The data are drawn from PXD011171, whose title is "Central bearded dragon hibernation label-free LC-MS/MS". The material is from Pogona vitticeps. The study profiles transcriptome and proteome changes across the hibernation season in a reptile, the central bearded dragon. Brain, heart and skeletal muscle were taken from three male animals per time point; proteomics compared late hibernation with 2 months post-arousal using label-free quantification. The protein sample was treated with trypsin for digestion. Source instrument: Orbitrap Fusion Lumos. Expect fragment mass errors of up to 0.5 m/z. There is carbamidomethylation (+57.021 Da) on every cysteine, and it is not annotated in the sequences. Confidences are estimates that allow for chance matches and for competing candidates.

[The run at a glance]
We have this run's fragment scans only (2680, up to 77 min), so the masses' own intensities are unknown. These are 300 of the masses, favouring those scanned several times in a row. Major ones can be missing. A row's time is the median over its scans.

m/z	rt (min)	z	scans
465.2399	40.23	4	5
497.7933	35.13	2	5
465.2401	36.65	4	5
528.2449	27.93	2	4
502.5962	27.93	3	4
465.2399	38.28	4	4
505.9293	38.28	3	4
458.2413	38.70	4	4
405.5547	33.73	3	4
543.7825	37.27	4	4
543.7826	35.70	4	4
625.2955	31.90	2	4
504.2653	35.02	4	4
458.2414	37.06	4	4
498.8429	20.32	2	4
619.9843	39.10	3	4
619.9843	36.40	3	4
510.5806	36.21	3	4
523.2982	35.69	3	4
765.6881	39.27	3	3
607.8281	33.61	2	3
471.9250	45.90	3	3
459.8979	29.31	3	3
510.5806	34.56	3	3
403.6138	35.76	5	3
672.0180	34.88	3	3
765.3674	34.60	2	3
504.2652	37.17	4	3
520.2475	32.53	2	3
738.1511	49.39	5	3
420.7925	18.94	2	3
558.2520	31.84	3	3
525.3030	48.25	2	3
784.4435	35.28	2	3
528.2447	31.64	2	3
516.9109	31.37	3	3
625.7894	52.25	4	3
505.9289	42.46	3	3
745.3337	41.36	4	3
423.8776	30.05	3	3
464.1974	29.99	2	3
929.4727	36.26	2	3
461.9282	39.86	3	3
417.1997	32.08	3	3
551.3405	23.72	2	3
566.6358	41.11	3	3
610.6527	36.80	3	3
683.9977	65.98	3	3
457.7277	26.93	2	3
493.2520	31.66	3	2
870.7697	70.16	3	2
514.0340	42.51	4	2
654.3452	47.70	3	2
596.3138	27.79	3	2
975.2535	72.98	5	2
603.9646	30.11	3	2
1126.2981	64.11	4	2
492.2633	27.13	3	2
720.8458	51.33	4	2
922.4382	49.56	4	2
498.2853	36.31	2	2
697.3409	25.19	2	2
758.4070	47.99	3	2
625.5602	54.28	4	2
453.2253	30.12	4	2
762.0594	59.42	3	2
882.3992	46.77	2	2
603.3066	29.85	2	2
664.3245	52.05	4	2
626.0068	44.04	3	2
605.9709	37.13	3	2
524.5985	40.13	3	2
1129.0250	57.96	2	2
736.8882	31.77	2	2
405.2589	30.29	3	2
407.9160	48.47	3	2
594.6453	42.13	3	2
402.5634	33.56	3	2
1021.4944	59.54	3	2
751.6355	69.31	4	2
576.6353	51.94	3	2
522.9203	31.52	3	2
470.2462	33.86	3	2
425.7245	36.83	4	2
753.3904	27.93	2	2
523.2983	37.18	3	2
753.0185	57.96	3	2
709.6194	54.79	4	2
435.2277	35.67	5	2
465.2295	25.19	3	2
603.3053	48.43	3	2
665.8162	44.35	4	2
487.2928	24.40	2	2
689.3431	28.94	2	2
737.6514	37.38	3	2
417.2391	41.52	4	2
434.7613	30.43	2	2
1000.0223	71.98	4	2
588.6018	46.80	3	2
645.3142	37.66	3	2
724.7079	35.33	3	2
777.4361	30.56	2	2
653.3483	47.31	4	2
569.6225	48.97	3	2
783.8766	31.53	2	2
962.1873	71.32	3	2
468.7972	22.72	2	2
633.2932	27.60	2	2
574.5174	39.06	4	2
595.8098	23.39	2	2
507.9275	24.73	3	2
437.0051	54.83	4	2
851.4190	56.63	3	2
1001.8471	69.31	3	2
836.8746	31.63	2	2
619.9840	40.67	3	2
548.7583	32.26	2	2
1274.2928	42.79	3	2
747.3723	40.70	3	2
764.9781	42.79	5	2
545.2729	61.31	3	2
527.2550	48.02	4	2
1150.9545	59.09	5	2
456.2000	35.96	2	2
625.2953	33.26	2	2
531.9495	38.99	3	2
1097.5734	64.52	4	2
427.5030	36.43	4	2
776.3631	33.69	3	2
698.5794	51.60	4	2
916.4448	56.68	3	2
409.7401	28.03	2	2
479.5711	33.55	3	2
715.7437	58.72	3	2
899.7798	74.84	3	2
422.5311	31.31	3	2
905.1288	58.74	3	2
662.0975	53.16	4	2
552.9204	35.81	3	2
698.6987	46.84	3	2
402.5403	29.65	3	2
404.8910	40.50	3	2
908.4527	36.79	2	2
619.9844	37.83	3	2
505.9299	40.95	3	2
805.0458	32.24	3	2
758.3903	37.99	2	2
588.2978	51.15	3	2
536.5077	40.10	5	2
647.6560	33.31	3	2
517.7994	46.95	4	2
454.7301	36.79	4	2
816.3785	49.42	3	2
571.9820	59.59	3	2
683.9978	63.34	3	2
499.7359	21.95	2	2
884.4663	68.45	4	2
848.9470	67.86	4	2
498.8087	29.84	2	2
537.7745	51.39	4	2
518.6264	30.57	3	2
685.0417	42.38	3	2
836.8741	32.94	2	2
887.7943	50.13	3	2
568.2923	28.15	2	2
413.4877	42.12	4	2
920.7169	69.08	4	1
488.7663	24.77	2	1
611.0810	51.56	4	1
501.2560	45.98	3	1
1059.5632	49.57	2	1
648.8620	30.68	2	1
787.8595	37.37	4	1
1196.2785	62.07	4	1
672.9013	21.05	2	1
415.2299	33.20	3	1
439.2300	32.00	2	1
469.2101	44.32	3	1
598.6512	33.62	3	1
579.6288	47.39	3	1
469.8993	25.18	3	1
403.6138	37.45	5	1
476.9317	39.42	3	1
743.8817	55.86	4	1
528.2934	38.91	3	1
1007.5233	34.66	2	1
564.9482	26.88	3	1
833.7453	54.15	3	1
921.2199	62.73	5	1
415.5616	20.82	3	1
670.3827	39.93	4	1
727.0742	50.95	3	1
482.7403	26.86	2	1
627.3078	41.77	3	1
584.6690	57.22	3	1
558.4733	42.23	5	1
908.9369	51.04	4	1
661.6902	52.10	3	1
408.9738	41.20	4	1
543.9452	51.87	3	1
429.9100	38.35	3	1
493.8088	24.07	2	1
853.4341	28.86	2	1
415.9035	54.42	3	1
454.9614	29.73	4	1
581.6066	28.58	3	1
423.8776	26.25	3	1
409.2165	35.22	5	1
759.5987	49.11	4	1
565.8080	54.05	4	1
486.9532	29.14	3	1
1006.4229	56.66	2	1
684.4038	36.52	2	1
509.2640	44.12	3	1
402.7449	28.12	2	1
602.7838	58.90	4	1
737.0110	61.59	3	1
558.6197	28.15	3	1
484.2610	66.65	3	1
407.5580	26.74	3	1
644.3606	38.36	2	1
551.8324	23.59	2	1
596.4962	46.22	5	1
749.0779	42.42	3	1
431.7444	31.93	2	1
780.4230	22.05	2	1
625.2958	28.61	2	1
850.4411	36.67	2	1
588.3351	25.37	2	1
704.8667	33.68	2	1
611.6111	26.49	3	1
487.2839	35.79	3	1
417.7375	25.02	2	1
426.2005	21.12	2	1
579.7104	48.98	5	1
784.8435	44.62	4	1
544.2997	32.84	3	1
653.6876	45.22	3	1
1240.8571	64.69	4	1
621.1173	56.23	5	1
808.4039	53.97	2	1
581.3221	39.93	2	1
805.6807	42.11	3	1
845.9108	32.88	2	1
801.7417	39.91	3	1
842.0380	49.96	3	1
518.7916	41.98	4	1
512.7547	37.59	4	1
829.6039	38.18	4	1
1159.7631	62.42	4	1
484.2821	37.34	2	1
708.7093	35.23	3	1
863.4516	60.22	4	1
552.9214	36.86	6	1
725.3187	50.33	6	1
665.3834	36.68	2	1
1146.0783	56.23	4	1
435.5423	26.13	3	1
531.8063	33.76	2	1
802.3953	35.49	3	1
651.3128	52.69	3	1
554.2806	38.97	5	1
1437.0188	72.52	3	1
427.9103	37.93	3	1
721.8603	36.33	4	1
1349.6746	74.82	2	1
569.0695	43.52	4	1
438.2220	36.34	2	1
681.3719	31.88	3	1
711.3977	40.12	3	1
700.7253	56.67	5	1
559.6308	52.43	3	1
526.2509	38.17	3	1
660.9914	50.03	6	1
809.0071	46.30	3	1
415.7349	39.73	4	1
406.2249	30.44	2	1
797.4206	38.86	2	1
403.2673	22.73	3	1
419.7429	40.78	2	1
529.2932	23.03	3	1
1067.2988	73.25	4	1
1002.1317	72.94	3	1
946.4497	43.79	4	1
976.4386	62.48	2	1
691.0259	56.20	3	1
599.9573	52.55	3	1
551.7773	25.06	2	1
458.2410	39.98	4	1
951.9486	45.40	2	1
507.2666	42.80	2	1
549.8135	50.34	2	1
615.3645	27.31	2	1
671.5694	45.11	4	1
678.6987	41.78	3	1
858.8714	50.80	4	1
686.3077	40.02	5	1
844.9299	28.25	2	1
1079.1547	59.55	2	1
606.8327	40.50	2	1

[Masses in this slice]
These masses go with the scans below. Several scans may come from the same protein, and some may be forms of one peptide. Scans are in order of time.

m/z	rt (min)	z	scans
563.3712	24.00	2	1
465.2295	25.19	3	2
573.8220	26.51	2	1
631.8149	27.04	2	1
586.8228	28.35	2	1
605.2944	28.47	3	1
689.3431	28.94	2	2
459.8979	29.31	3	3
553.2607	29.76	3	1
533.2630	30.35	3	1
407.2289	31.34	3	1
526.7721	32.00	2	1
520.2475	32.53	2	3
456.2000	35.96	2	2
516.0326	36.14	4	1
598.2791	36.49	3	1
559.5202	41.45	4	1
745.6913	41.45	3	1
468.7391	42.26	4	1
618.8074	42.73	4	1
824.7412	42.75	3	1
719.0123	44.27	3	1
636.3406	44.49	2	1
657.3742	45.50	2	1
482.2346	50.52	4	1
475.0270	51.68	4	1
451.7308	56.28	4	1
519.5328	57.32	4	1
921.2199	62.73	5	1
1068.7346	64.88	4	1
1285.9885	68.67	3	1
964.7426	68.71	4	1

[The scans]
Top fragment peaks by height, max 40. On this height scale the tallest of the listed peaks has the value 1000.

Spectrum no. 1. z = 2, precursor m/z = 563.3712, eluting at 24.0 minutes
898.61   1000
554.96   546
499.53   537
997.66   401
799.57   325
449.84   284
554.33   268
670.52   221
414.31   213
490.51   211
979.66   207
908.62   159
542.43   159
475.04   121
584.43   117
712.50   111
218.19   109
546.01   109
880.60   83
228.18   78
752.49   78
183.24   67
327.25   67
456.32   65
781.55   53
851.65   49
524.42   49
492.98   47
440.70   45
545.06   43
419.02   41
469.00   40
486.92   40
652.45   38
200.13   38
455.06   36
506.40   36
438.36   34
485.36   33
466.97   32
Annotation: 218.19 y2; 228.18 b2; 327.25 b3; 414.31 y4; 438.36 b4-H2O; 449.84 y8^2; 456.32 b4; 490.51 b9^2 or y9-H2O^2; 499.53 y9^2; 524.42 y5-H2O; 542.43 y5; 554.33 precursor-H2O^2; 584.43 b5; 652.45 y6-H2O; 670.52 y6; 712.50 b6; 799.57 y7; 880.60 y8-H2O or a8; 898.61 y8; 908.62 b8; 979.66 b9; 997.66 y9
Suggested sequence: KVVEKKPVAK (99%)
Protein: Histone H1.10 (H1-10, A0A6J0TZ25)

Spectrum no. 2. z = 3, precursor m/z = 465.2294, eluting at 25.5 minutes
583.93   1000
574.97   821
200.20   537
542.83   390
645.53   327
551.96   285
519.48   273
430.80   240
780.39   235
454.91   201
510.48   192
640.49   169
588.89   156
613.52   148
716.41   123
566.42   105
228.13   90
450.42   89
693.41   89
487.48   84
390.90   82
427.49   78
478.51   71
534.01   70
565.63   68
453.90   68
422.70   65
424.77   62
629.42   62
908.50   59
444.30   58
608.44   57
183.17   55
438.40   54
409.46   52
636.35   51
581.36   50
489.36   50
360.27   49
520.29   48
Annotation: 200.20 a2; 228.13 b2; 360.27 y3; 390.90 y7^2; 427.49 y11^3; 444.30 b8-H2O^2; 454.91 y8^2; 489.36 y4; 510.48 y9-H2O^2; 519.48 y9^2; 574.97 y10-H2O^2; 583.93 y10^2; 636.35 y5; 640.49 y11^2; 693.41 y6; 780.39 y7; 908.50 y8
Suggested sequence: NIEEKSGM(+15.99)EGRK (99%)
Protein: Troponin I, fast skeletal muscle (TNNI2, A0ABM5F8N1)

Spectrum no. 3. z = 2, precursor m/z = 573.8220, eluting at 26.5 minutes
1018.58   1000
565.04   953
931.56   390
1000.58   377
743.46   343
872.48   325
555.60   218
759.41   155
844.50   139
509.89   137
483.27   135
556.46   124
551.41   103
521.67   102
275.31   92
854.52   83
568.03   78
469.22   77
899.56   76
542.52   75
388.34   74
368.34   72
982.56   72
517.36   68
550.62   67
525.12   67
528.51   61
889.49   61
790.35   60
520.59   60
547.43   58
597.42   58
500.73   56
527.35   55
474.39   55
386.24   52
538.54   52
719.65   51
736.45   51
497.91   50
Annotation: 275.31 y2 or a3; 386.24 b4-H2O; 388.34 y3; 483.27 b5-H2O; 509.89 y9^2; 517.36 y4; 565.04 precursor-H2O^2; 743.46 y6; 759.41 b7; 844.50 y7; 854.52 b8-H2O; 872.48 b8; 931.56 y8; 982.56 b9-H2O; 1000.58 b9; 1018.58 y9
Suggested sequence: KSSTPEEIKK (99%)
Protein: Cofilin-2 isoform X1 (CFL2, A0A6J0V8T1)

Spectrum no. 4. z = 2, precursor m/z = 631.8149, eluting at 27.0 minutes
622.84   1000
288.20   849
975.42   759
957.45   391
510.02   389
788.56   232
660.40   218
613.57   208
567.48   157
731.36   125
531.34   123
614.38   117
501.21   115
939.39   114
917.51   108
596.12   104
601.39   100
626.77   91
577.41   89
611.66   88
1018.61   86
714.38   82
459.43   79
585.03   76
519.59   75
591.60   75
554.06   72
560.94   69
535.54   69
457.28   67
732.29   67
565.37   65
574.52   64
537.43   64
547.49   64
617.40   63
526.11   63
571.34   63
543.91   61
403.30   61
Annotation: 288.20 y2; 403.30 y3; 457.28 b4-H2O; 459.43 y7^2; 510.02 y8^2; 531.34 y4; 567.48 y9^2; 622.84 precursor-H2O^2; 660.40 y5; 714.38 b6-H2O; 732.29 b6; 788.56 y6; 917.51 y7; 957.45 b8-H2O; 975.42 b8; 1018.61 y8
Suggested sequence: EDTEKEKDLR (99%)
Protein: Troponin I, fast skeletal muscle (TNNI2, A0ABM5F8N1)

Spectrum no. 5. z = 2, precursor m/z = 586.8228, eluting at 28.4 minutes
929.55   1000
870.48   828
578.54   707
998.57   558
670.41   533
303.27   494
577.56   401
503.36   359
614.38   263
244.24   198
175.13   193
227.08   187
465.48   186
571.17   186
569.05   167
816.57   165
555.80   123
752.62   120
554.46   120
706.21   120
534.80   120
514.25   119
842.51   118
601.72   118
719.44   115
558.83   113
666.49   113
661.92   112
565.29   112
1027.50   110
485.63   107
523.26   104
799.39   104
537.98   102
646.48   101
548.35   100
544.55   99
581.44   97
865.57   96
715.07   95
Annotation: 175.13 y1; 227.08 b2-NH3; 244.24 b2; 303.27 y2; 465.48 y8^2; 503.36 y4; 577.56 precursor-H2O^2; 670.41 b6; 719.44 y6; 842.51 a8; 870.48 b8; 929.55 y8; 998.57 b9
Suggested sequence: SRPLTDAEKR (99%)
Protein: Alpha-1,4 glucan phosphorylase (PYGM, A0A6J0UG01)

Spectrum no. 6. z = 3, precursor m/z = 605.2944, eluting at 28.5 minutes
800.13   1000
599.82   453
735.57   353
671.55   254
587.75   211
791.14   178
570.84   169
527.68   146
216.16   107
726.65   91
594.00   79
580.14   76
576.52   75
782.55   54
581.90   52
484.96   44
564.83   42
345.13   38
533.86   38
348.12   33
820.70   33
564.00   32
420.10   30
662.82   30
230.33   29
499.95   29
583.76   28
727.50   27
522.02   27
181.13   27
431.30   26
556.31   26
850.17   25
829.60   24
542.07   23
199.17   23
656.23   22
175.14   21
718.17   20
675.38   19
Annotation: 175.14 y1; 199.17 b2-NH3; 216.16 b2; 345.13 b3; 431.30 y6^2; 499.95 y7^2; 527.68 y12-H2O^3; 564.00 y8^2; 671.55 y10^2; 675.38 y5; 726.65 y11-H2O^2; 735.57 y11^2; 791.14 y12-H2O^2; 800.13 y12^2
Suggested sequence: SQEQKSQHWSEQRR (99%)
Protein: Myomesin-2 (MYOM2, A0A6J0SPQ0)

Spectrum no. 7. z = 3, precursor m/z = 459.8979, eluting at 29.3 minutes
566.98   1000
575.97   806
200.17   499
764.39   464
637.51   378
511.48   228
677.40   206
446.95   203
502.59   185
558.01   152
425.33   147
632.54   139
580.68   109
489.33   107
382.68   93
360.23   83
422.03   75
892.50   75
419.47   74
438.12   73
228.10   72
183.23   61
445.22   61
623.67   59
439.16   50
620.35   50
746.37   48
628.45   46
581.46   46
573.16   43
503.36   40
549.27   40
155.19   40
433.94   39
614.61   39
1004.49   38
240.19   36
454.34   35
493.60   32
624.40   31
Compared with scan 2, this peptide measures about 15.99 Da lighter. Shared peaks include that scan's b2, y3 and y4. Shifted by that mass, divided by the ion's charge: that scan's y5 to 620.35, y6 to 677.40, y7 to 764.39, y7^2 to 382.68, y8 to 892.50.
Annotation: 200.17 a2; 228.10 b2; 360.23 y3; 382.68 y7^2; 445.22 b8^2; 446.95 y8^2; 489.33 y4; 502.59 y9-H2O^2 or y9-NH3^2; 511.48 y9^2; 566.98 y10-H2O^2; 575.97 y10^2; 620.35 y5; 632.54 y11^2; 677.40 y6; 746.37 y7-H2O; 764.39 y7; 892.50 y8; 1004.49 y9-NH3
Suggested sequence: NIEEKSGMEGRK (99%)
Protein: Troponin I, fast skeletal muscle (TNNI2, A0ABM5F8N1)

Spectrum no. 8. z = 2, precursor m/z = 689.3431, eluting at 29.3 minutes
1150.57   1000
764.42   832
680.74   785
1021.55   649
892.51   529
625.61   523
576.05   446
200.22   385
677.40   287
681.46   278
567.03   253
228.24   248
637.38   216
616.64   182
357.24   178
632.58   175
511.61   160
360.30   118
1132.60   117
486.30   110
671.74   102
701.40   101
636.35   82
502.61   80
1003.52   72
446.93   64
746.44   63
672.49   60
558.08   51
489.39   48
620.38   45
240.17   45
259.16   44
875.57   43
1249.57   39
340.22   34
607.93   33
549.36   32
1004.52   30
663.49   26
Same neutral mass as scan 7, in a different charge state and at about the same time. The peaks in common include scan 7's y5, y6, y7, y8, y8^2, y9^2, y10^2 and y11^2.
Annotation: 200.22 a2; 228.24 b2; 340.22 b3-NH3; 357.24 b3; 360.30 y3; 446.93 y8^2; 486.30 b4; 489.39 y4; 511.61 y9^2; 567.03 y10-H2O^2; 576.05 y10^2; 616.64 b11^2; 620.38 y5; 632.58 y11^2; 677.40 y6; 680.74 precursor-H2O^2; 701.40 b6; 746.44 y7-H2O; 764.42 y7; 875.57 y8-NH3; 892.51 y8; 1003.52 y9-H2O; 1021.55 y9; 1132.60 y10-H2O; 1150.57 y10
Suggested sequence: NIEEKSGMEGRK (99%)
Protein: Troponin I, fast skeletal muscle (TNNI2, A0ABM5F8N1)

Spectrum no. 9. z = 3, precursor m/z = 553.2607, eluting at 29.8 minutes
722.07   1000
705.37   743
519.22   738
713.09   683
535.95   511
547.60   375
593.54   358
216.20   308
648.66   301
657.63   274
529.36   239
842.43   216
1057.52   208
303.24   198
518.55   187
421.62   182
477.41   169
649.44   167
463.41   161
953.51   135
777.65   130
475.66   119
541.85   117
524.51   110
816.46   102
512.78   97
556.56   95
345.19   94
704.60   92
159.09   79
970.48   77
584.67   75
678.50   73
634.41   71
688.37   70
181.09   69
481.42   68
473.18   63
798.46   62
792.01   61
Relative to scan 6, this peptide measures about 156.10 Da lighter. Shared peaks include scan 6's b2 and b3. Moved by the same mass, divided by the ion's charge: that scan's y5 to 519.22 (y4 here), y7^2 to 421.62 (y6^2 here), y10^2 to 593.54 (y9^2 here), y11^2 to 657.63 (y10^2 here), y12^2 to 722.07 (y11^2 here).
Annotation: 159.09 immonium W; 216.20 b2; 303.24 y2; 345.19 b3; 421.62 y6^2; 473.18 b4; 477.41 b8^2; 519.22 y4; 524.51 y12^3; 529.36 y8^2; 547.60 precursor-H2O^3; 593.54 y9^2; 657.63 y10^2; 678.50 b11^2; 705.37 y5; 713.09 y11-H2O^2; 722.07 y11^2; 798.46 b7-H2O; 816.46 b7; 842.43 y6; 953.51 b8; 970.48 y7; 1057.52 y8
Suggested sequence: SQEQKSQHWSEQR (99%)
Protein: Myomesin-2 (MYOM2, A0A6J0SPQ0)

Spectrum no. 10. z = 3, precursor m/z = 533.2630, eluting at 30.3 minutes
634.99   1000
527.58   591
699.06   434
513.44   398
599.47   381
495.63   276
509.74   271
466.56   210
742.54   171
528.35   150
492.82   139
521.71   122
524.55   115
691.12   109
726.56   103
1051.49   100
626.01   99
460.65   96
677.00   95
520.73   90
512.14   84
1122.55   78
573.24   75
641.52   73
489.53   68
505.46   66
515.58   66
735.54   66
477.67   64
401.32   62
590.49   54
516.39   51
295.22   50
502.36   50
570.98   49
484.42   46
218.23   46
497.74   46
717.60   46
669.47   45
Annotation: 218.23 y2; 401.32 b4; 466.56 y13^3; 477.67 y8^2; 495.63 y14^3; 513.44 y9^2; 527.58 precursor-H2O^3; 570.98 y10^2; 573.24 b6; 590.49 y11-H2O^2; 599.47 y11^2; 626.01 y12-H2O^2; 634.99 y12^2; 641.52 b12^2; 691.12 b13^2; 699.06 y13^2; 726.56 b14^2; 742.54 y14^2; 1122.55 y10-H2O
Suggested sequence: NSKAGDAGTYRCVAK (99%)
Protein: Striated muscle preferentially expressed protein kinase isoform X1 (SPEG, A0A6J0TNS4)

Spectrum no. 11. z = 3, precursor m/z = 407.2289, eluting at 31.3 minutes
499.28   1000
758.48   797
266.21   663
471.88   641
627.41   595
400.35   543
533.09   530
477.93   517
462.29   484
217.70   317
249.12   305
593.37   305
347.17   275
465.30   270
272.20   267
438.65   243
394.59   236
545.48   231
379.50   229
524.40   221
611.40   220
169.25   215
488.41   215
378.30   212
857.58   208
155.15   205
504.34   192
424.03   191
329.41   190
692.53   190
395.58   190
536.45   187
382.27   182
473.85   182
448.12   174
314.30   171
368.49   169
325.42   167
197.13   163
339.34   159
Annotation: 249.12 b2-NH3; 266.21 b2; 272.20 y2; 314.30 y5^2; 382.27 y3-H2O; 400.35 y3; 462.29 b4; 477.93 y8^2; 499.28 y4; 593.37 b5; 627.41 y5; 758.48 y6; 857.58 y7
Suggested sequence: HQPVMKVQPR (99%)
Protein: Striated muscle preferentially expressed protein kinase isoform X1 (SPEG, A0A6J0TNS4)

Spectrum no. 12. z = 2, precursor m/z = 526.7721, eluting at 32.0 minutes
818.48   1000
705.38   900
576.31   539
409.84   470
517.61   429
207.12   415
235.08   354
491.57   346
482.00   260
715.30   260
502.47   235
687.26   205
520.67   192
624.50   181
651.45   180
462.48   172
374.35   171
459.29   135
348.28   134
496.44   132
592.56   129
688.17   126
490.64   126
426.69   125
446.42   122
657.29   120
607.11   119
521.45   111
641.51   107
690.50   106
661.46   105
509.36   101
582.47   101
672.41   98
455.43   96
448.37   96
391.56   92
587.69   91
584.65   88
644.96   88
Annotation: 207.12 a2; 235.08 b2; 348.28 b3; 374.35 y3; 409.84 y7^2; 459.29 b4-H2O; 491.57 y8^2; 517.61 precursor-H2O^2; 576.31 y5; 705.38 y6; 818.48 y7
Suggested sequence: AYLESDARK (99%)
Protein: Glutathione S-transferase (GSTP1, A0A6J0TKK6)

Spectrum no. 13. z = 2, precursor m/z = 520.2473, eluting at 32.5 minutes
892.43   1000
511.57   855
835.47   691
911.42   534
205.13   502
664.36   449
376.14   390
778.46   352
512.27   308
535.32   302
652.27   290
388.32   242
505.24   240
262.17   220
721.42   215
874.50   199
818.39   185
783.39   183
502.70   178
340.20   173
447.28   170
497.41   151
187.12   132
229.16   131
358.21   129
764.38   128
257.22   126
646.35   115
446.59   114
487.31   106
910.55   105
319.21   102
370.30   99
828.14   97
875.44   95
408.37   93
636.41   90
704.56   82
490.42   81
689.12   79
Annotation: 187.12 y2-H2O; 205.13 y2; 229.16 a2; 257.22 b2; 262.17 y3; 319.21 y4; 358.21 y5-H2O; 370.30 b3-H2O; 376.14 y5; 388.32 b3; 505.24 y6; 511.57 precursor-H2O^2; 535.32 b4; 636.41 a5; 646.35 b5-H2O; 652.27 y7; 664.36 b5; 721.42 b6; 778.46 b7; 783.39 y8; 818.39 b8-NH3; 835.47 b8; 874.50 b9-H2O; 892.43 b9; 911.42 y9
Suggested sequence: KKMFEGGGGE (99%)
Protein: Troponin I, fast skeletal muscle (TNNI2, A0ABM5F8N1)

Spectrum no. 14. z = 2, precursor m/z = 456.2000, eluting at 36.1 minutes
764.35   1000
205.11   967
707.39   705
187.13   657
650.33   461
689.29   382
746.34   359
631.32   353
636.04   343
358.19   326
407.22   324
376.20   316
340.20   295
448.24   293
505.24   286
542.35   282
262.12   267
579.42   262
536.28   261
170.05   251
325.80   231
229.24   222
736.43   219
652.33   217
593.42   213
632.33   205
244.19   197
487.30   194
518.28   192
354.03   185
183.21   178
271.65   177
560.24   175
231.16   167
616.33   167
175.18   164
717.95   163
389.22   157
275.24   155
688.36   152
Against scan 13, this peptide measures about 128.09 Da lighter. Recurring here: scan 13's y2, y3, y5, y6 and y7. Moved by the same mass: that scan's b4 to 407.22 (b3 here), b5 to 536.28 (b4 here), b6 to 593.42 (b5 here), b7 to 650.33 (b6 here), b8 to 707.39 (b7 here).
Annotation: 187.13 y2-H2O; 205.11 y2; 262.12 y3; 325.80 b6^2; 376.20 y5; 389.22 b3-H2O; 407.22 b3; 505.24 y6; 518.28 b4-H2O; 536.28 b4; 593.42 b5; 650.33 b6; 652.33 y7; 689.29 b7-H2O; 707.39 b7; 746.34 b8-H2O; 764.35 b8
Suggested sequence: KMFEGGGGE (99%)
Protein: Troponin I, fast skeletal muscle (TNNI2, A0ABM5F8N1)

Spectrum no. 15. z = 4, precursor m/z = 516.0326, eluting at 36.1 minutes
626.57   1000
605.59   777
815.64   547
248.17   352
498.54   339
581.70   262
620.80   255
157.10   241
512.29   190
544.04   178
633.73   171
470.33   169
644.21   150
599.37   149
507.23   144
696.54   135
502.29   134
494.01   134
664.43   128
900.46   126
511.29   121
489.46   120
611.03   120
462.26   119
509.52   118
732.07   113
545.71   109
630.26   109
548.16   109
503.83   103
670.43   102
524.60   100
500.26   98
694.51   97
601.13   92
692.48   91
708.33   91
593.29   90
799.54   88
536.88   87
Annotation: 157.10 a2; 248.17 y2; 462.26 y4; 500.26 y9^2 or y13^3; 581.70 b11^2; 599.37 y5; 605.59 b17^3; 626.57 y17^3; 664.43 a7 or y18^3; 670.43 y6; 692.48 b7; 696.54 b13^2; 732.07 b14^2; 799.54 y7; 900.46 y8
Suggested sequence: ALGGKHQIKEVTEAHVDTK (99%)
Protein: Glutamine amidotransferase-like class 1 domain-containing protein 3, mitochondrial (GATD3, A0ABM5FY16)

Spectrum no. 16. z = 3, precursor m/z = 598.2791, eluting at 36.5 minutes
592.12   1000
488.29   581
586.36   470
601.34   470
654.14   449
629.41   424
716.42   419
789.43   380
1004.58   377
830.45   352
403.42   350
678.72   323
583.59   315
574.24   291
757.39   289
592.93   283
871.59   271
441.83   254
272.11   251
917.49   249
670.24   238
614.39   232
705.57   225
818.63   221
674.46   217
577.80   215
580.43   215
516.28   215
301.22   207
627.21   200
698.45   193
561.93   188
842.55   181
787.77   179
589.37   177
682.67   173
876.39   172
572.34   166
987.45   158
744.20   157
Annotation: 272.11 y2; 301.22 y5^2; 488.29 y4; 516.28 b5; 601.34 y5; 629.41 b6; 698.45 y6-H2O; 716.42 y6; 789.43 b7; 830.45 y7; 876.39 b8; 917.49 y8; 987.45 y9-NH3; 1004.58 y9
Suggested sequence: STRGNLCSSNDLSEPR (99%)
Protein: alcohol dehydrogenase (LOC110091497, A0ABM5GK02)

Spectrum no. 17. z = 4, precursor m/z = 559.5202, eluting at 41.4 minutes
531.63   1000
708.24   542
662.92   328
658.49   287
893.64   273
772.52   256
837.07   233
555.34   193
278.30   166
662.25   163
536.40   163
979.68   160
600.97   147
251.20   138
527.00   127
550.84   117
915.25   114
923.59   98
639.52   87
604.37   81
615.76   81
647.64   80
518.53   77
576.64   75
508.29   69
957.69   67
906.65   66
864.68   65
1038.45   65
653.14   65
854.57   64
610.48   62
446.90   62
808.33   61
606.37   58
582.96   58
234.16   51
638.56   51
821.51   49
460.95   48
Annotation: 251.20 b2; 278.30 y2; 460.95 b8^2; 508.29 y4; 518.53 b9^2; 536.40 y8^2; 555.34 precursor-H2O^4; 582.96 b10^2; 600.97 y9^2; 606.37 y5-NH3; 658.49 y10^2; 708.24 y11^2 or y17^3; 772.52 y12^2; 821.51 b7; 837.07 y13^2; 864.68 b14^2; 893.64 y14^2; 915.25 b15^2; 957.69 y15^2; 979.68 b16^2
Suggested sequence: LHAKIEEVDEERYDTEMK (99%)
Protein: Troponin I, fast skeletal muscle (TNNI2, A0ABM5F8N1)

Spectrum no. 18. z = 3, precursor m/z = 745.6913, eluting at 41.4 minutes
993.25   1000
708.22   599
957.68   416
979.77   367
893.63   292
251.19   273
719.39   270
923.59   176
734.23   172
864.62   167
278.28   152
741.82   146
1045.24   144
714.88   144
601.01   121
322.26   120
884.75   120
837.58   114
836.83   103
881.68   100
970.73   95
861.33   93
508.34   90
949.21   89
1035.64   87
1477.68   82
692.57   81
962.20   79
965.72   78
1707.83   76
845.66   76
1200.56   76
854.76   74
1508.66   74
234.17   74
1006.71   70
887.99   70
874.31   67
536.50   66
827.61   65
The same neutral mass as scan 17, in a different charge state and at about the same time. Shared peaks include scan 17's b16^2, y2, y4, y8^2, y9^2, y13^2, y14^2 and y15^2.
Annotation: 234.17 b2-NH3; 251.19 b2; 278.28 y2; 322.26 b3; 508.34 y4; 536.50 y8^2; 601.01 y9^2; 692.57 b6; 708.22 y11^2 or y17^3; 836.83 y13^2; 864.62 b14^2; 884.75 y14-H2O^2; 893.63 y14^2; 957.68 y15^2; 970.73 b16-H2O^2; 979.77 b16^2; 993.25 y16^2; 1035.64 b9; 1045.24 b17^2; 1200.56 y9
Suggested sequence: LHAKIEEVDEERYDTEMK (99%)
Protein: Troponin I, fast skeletal muscle (TNNI2, A0ABM5F8N1)

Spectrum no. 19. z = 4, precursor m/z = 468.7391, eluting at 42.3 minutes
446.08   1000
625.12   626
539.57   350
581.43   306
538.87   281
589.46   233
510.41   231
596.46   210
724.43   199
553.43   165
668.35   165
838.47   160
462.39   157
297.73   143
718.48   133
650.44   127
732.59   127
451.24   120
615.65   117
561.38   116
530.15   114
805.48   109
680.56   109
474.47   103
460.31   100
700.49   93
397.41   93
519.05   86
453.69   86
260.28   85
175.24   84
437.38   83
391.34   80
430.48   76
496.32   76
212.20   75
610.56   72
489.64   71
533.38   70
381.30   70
Annotation: 175.24 y1 or b2; 381.30 a4; 397.41 y6^2; 446.08 y7^2; 451.24 y3-NH3; 496.32 b5; 510.41 y8^2; 538.87 y9^2; 581.43 y4; 596.46 y10^2; 625.12 y11^2; 732.59 y13^2
Suggested sequence: SSSFSQGDGEPVILHRR (99%)
Protein: Striated muscle preferentially expressed protein kinase isoform X1 (SPEG, A0A6J0TNS4)

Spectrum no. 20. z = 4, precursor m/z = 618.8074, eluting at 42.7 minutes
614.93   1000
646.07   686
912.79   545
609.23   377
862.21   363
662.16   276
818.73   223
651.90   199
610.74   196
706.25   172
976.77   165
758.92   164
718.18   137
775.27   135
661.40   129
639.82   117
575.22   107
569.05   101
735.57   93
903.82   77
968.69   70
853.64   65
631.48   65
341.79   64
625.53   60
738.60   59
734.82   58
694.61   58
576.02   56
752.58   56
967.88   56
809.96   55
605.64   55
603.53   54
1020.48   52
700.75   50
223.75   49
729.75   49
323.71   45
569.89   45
Annotation: 569.05 y9^2 or y15-H2O^3; 575.22 y15^3; 661.40 y11^2; 718.18 y12^2; 734.82 y19^3; 775.27 y13^2; 818.73 y14^2; 862.21 y15^2; 912.79 y16^2; 976.77 y17^2; 1020.48 b10-H2O
Suggested sequence: QAASYQTSSNLGKTTCVLCARR (90%)
Protein: Myomesin-2 (MYOM2, A0A6J0SPQ0)

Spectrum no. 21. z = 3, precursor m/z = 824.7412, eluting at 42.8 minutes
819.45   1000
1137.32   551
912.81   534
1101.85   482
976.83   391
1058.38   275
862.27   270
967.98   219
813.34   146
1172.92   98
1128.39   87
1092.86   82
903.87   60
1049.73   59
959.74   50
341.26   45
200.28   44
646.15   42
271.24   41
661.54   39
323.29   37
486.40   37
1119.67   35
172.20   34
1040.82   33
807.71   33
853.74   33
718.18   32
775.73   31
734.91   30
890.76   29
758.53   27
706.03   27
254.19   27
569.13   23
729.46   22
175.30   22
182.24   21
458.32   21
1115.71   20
Same neutral mass as scan 20, in a different charge state and at about the same time. Shared peaks include that scan's y11^2, y12^2, y15^2, y16^2, y17^2 and y19^3.
Annotation: 172.20 a2; 175.30 y1; 200.28 b2; 254.19 b3-NH3; 271.24 b3; 341.26 b4-NH3; 661.54 y11^2; 718.18 y12^2; 734.91 y19^3; 758.53 y20^3; 862.27 y15^2; 912.81 y16^2; 967.98 y17-NH3^2 or y17-H2O^2; 976.83 y17^2; 1058.38 y18^2; 1092.86 y19-H2O^2 or y19-NH3^2; 1101.85 y19^2; 1128.39 y20-H2O^2 or y20-NH3^2; 1137.32 y20^2; 1172.92 y21^2
Suggested sequence: QAASYQTSSNLGKTTCVLCARR (99%)
Protein: Myomesin-2 (MYOM2, A0A6J0SPQ0)

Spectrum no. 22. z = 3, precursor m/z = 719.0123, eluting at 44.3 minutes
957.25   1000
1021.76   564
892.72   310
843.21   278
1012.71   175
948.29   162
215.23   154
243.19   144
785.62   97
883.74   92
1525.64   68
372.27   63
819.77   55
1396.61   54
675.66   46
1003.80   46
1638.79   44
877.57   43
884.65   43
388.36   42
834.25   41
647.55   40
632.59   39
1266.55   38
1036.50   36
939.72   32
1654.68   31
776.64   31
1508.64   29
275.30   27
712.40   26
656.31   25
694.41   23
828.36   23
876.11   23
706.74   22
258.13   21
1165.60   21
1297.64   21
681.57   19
Annotation: 215.23 a2; 243.19 b2; 258.13 y2-NH3; 275.30 y2; 372.27 b3; 388.36 y3; 656.31 y10^2; 785.62 y12^2; 843.21 y13^2; 877.57 y7; 883.74 y14-H2O^2; 892.72 y14^2; 948.29 y15-H2O^2; 957.25 y15^2; 1012.71 y16-H2O^2; 1021.76 y16^2; 1508.64 b12
Suggested sequence: IEEVDEERYDTEMKLQK (99%)
Protein: Troponin I, fast skeletal muscle (TNNI2, A0ABM5F8N1)

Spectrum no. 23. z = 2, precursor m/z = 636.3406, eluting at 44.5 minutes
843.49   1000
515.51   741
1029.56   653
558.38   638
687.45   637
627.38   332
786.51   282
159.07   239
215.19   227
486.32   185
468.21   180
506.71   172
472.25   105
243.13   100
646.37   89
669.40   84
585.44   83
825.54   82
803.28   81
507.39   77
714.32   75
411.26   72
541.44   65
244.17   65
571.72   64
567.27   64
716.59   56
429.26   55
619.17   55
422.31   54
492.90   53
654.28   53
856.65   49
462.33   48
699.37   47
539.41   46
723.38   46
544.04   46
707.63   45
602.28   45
Annotation: 159.07 immonium W; 215.19 a2; 243.13 b2; 411.26 b3-H2O; 422.31 y8^2; 429.26 b3; 468.21 b4-H2O; 486.32 b4; 515.51 y9^2; 541.44 y5-NH3; 558.38 y5; 567.27 b5-H2O; 585.44 b5; 627.38 precursor-H2O^2; 669.40 y6-H2O; 687.45 y6; 714.32 b6; 786.51 y7; 825.54 y8-H2O; 843.49 y8; 1029.56 y9
Suggested sequence: EIWGVEPSRAK (99%)
Protein: Alpha-1,4 glucan phosphorylase (PYGM, A0A6J0UG01)

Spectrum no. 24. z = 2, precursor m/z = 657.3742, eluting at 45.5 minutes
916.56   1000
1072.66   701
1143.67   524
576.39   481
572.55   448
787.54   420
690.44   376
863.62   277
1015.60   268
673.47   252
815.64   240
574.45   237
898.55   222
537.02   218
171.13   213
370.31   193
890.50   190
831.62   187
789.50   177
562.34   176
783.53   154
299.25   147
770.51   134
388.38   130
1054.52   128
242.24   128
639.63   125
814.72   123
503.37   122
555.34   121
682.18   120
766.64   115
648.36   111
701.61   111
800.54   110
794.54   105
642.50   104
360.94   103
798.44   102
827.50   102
Annotation: 171.13 b2; 242.24 b3; 299.25 b4; 370.31 a5 or y3-H2O; 388.38 y3; 503.37 y4; 537.02 y10^2; 572.55 y11^2; 574.45 y5; 648.36 precursor-H2O^2; 673.47 y6; 770.51 y7-NH3; 783.53 a9; 787.54 y7; 794.54 b9-NH3; 898.55 y8-H2O or a10; 916.56 y8; 1015.60 y9; 1072.66 y10; 1143.67 y11
Suggested sequence: GLAGVENVADLKK (99%)
Protein: Alpha-1,4 glucan phosphorylase (PYGM, A0A6J0UG01)

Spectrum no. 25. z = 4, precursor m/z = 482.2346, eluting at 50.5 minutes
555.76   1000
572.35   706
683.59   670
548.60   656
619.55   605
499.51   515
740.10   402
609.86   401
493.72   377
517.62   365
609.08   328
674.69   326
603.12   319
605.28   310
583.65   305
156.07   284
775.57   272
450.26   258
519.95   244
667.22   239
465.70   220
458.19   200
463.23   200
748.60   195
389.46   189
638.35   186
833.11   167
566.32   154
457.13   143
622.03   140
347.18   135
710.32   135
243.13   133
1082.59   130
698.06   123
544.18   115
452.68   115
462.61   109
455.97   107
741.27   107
Annotation: 156.07 y1; 243.13 y2; 347.18 y8^3; 455.97 y11^3; 463.23 y7^2; 493.72 y12^3; 517.62 y13^3; 519.95 y8^2; 555.76 y14^3; 583.65 y9^2; 609.08 y15^3; 619.55 y10^2; 683.59 y11^2; 740.10 y12^2; 775.57 y13^2; 833.11 y14^2
Suggested sequence: TCDALQAKIREAYYSH (99%)
Protein: proton-translocating NAD(P)(+) transhydrogenase (LOC110077267, A0A6J0TE31)

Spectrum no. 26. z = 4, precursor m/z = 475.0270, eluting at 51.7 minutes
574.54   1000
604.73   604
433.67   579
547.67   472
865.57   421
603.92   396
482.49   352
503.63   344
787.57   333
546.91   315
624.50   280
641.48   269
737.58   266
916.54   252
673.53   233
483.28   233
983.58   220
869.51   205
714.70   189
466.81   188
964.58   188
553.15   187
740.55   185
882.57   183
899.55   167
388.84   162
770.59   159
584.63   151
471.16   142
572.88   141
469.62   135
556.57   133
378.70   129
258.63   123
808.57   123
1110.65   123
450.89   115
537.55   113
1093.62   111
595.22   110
Compared with scan 24, this peptide measures about 583.35 Da heavier. Shared peaks include that scan's y5, y6, y7 and y8. Shifted by that mass: that scan's b4 to 882.57 (b9 here).
Annotation: 482.49 b10-H2O^2; 546.91 b11-H2O^2 or y16-H2O^3; 574.54 y5; 603.92 b12-H2O^2; 624.50 b6-NH3; 641.48 b6; 673.53 y6; 737.58 b7-NH3; 770.59 y7-NH3; 787.57 y7; 808.57 b8-NH3; 882.57 b9; 899.55 y8-NH3; 916.54 y8; 1110.65 b11
Suggested sequence: QISVRGLAGVENVADLKK (99%)
Protein: Alpha-1,4 glucan phosphorylase (PYGM, A0A6J0UG01)

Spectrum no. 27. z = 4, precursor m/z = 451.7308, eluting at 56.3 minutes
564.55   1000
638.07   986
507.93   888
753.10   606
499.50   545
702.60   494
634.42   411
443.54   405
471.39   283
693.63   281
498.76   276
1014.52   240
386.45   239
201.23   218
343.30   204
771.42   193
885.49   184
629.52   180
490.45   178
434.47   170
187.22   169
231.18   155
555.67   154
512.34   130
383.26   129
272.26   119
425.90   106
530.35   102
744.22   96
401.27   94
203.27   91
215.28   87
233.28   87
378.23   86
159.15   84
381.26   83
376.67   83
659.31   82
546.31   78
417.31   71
Annotation: 159.15 a2; 187.22 b2; 272.26 y2; 343.30 y3; 376.67 y9^3; 383.26 b4-H2O; 386.45 y6^2; 401.27 b4; 425.90 y10^3; 443.54 y7^2; 471.39 y4; 498.76 y8-H2O^2; 507.93 y8^2; 530.35 b5; 564.55 y9^2; 634.42 y5; 638.07 y10^2; 659.31 b6-H2O; 693.63 y11-H2O^2; 702.60 y11^2; 753.10 y12^2; 771.42 y6; 885.49 y7; 1014.52 y8
Suggested sequence: ADLTEFIENHYKAPR (99%)
Protein: Cytochrome b-c1 complex subunit 1, mitochondrial (UQCRC1, A0A6J0TZD8)

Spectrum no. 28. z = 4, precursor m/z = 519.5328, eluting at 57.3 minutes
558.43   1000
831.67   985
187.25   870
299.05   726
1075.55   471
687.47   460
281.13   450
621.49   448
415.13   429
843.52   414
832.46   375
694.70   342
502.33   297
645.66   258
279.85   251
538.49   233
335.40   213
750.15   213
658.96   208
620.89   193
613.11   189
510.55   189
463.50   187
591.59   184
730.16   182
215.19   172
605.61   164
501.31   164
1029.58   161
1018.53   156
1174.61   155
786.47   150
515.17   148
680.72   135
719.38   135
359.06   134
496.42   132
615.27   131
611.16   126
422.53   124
Relative to scan 23, the neutral mass is about 803.44 Da heavier. The peaks in common include scan 23's y5, y6, y7, y8, y8^2 and y9.
Annotation: 187.25 a2; 215.19 b2; 279.85 y5^2; 422.53 y8^2; 558.43 y5; 621.49 y16^3; 645.66 b11^2; 658.96 y17^3; 687.47 y6; 694.70 b12^2; 750.15 y13^2; 786.47 y7; 831.67 y14^2; 843.52 y8; 1029.58 y9
Suggested sequence: TIAQYAREIWGVEPSRAK (99%)
Protein: Alpha-1,4 glucan phosphorylase (PYGM, A0A6J0UG01)

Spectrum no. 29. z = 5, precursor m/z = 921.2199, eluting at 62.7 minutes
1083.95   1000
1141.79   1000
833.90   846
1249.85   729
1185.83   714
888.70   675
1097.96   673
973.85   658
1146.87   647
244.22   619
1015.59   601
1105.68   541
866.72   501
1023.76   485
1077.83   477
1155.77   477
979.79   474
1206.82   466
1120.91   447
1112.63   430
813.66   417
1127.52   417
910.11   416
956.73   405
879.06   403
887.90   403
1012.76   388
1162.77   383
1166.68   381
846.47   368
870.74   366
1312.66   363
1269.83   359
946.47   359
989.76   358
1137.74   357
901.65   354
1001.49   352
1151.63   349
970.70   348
Annotation: 1127.52 b29^3; 1141.79 y19^2
Suggested sequence: NMIENSMFEEEPDVVDLAKEPCLHPLEPDEAEYEPRSSR (90%)
Protein: Leucyl-cystinyl aminopeptidase (LNPEP, A0ABM5FT74)

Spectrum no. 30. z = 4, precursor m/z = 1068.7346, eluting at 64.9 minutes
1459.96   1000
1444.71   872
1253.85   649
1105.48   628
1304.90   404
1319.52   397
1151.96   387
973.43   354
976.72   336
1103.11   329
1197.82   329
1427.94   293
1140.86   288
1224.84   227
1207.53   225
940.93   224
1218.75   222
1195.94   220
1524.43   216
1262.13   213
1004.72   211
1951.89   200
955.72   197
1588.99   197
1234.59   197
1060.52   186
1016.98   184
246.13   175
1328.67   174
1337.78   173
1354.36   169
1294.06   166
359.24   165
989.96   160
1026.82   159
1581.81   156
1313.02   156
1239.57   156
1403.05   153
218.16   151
Annotation: 218.16 a2; 246.13 b2; 359.24 b3; 973.43 y25^3; 976.72 y16^2; 1105.48 y9; 1140.86 y19^2; 1151.96 y29^3 or b20-H2O^2; 1207.53 b10-H2O; 1234.59 y10; 1444.71 y12; 1459.96 y25^2; 1524.43 y26^2; 1581.81 y13; 1588.99 y27^2; 1951.89 y16
Suggested sequence: NMIENSMFEEEPDVVDLAKEPCLHPLEPDEAEYEPR (90%)
Protein: Leucyl-cystinyl aminopeptidase (LNPEP, A0ABM5FT74)

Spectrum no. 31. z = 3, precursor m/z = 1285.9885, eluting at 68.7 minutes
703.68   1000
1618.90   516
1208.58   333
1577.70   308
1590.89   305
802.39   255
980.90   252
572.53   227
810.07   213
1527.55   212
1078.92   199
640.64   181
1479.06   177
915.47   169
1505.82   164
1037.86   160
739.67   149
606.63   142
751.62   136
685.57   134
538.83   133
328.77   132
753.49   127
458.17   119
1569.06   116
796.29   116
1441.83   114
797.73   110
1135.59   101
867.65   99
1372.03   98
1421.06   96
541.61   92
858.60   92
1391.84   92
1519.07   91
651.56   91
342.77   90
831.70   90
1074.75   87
Annotation: 606.63 y5 or b5; 685.57 y6-H2O or b6-H2O; 703.68 y6 or b6; 810.07 b14^2; 831.70 b7; 858.60 b15^2; 980.90 b17^2; 1074.75 b9; 1135.59 b20-H2O^2; 1372.03 b24^2; 1391.84 b12; 1441.83 y13; 1505.82 b13; 1519.07 b27-H2O^2; 1577.70 y28^2 or b28^2; 1618.90 b14
Suggested sequence: SFNRTPKGWTSENIPIMITIQPTEVNVVPETEDL (90%)
Protein: Myozenin-2 (MYOZ2, A0A6J0STT9)

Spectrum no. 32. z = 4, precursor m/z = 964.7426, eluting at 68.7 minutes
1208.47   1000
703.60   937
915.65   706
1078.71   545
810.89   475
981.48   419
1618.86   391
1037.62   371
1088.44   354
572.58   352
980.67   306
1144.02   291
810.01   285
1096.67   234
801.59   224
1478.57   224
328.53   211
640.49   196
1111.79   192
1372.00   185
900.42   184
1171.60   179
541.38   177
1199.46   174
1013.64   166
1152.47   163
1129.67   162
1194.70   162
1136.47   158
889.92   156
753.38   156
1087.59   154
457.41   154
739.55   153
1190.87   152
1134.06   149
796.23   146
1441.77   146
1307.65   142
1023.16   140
Same neutral mass as scan 31, in a different charge state and at about the same time. Recurring here: that scan's b14, b14^2, b17^2, b24^2 and y13.
Annotation: 703.60 y6 or b6; 753.38 b13^2; 810.01 b14^2; 980.67 b17^2; 1078.71 b19-H2O^2 or b29-H2O^3; 1087.59 b19^2; 1096.67 y10-H2O; 1199.46 b21-H2O^2; 1307.65 b23^2; 1372.00 b24^2; 1441.77 y13; 1478.57 b26^2; 1618.86 b14
Suggested sequence: SFNRTPKGWTSENIPIMITIQPTEVNVVPETEDL (90%)
Protein: Myozenin-2 (MYOZ2, A0A6J0STT9)

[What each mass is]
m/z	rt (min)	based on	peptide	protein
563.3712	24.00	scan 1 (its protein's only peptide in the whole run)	KVVEKKPVAK	H1-10 (rests on one peptide)
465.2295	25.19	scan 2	NIEEKSGM(+15.99)EGRK	TNNI2
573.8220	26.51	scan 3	KSSTPEEIKK	CFL2
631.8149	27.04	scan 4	EDTEKEKDLR	TNNI2
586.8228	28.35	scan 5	SRPLTDAEKR	PYGM
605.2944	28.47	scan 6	SQEQKSQHWSEQRR	MYOM2
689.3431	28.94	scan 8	NIEEKSGMEGRK	TNNI2
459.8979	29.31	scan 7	NIEEKSGMEGRK	TNNI2
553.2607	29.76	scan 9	SQEQKSQHWSEQR	MYOM2
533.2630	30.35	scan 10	NSKAGDAGTYRCVAK	SPEG
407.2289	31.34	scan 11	HQPVMKVQPR	SPEG
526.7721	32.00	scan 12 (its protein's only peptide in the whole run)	AYLESDARK	GSTP1 (rests on one peptide)
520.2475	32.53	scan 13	KKMFEGGGGE	TNNI2
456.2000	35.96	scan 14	KMFEGGGGE	TNNI2
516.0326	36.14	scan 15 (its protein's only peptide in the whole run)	ALGGKHQIKEVTEAHVDTK	GATD3 (rests on one peptide)
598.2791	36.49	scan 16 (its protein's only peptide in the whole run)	STRGNLCSSNDLSEPR	alcohol dehydrogenase (A0ABM5GK02) (rests on one peptide)
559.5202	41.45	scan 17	LHAKIEEVDEERYDTEMK	TNNI2
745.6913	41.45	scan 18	LHAKIEEVDEERYDTEMK	TNNI2
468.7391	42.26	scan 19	SSSFSQGDGEPVILHRR	SPEG
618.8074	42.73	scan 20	QAASYQTSSNLGKTTCVLCARR	MYOM2
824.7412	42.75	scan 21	QAASYQTSSNLGKTTCVLCARR	MYOM2
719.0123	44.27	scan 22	IEEVDEERYDTEMKLQK	TNNI2
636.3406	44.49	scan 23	EIWGVEPSRAK	PYGM
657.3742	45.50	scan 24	GLAGVENVADLKK	PYGM
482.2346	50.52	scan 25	TCDALQAKIREAYYSH	proton-translocating NAD(P)(+) transhydrogenase (A0A6J0TE31)
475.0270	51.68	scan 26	QISVRGLAGVENVADLKK	PYGM
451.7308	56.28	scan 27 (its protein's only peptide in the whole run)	ADLTEFIENHYKAPR	UQCRC1 (rests on one peptide)
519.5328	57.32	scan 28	TIAQYAREIWGVEPSRAK	PYGM
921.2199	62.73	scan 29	NMIENSMFEEEPDVVDLAKEPCLHPLEPDEAEYEPRSSR	LNPEP
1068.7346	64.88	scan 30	NMIENSMFEEEPDVVDLAKEPCLHPLEPDEAEYEPR	LNPEP
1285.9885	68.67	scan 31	SFNRTPKGWTSENIPIMITIQPTEVNVVPETEDL	MYOZ2
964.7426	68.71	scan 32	SFNRTPKGWTSENIPIMITIQPTEVNVVPETEDL	MYOZ2

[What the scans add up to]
- Scans 2, 4, 7, 8, 13, 14, 17, 18 and 22: 6 peptides of Troponin I, fast skeletal muscle (TNNI2, A0ABM5F8N1). These scans cover residues 90-110, 169-178 and 186-206 of its 206 residues.
- Scans 5, 23, 24, 26 and 28: 5 peptides of Alpha-1,4 glucan phosphorylase (PYGM, A0A6J0UG01). These scans cover residues 2-11, 13-30 and 817-834 of its 843 residues.
- Scans 6, 9, 20 and 21: 3 peptides of Myomesin-2 (MYOM2, A0A6J0SPQ0). These scans cover residues 41-62 and 80-93 of its 1454 residues.
- Scans 10, 11 and 19: 3 peptides of Striated muscle preferentially expressed protein kinase isoform X1 (SPEG, A0A6J0TNS4). These scans cover residues 117-131, 904-913 and 2250-2266 of its 3478 residues.
- Scans 29 and 30: 2 peptides of Leucyl-cystinyl aminopeptidase (LNPEP, A0ABM5FT74). These scans cover residues 15-53 of its 1027 residues.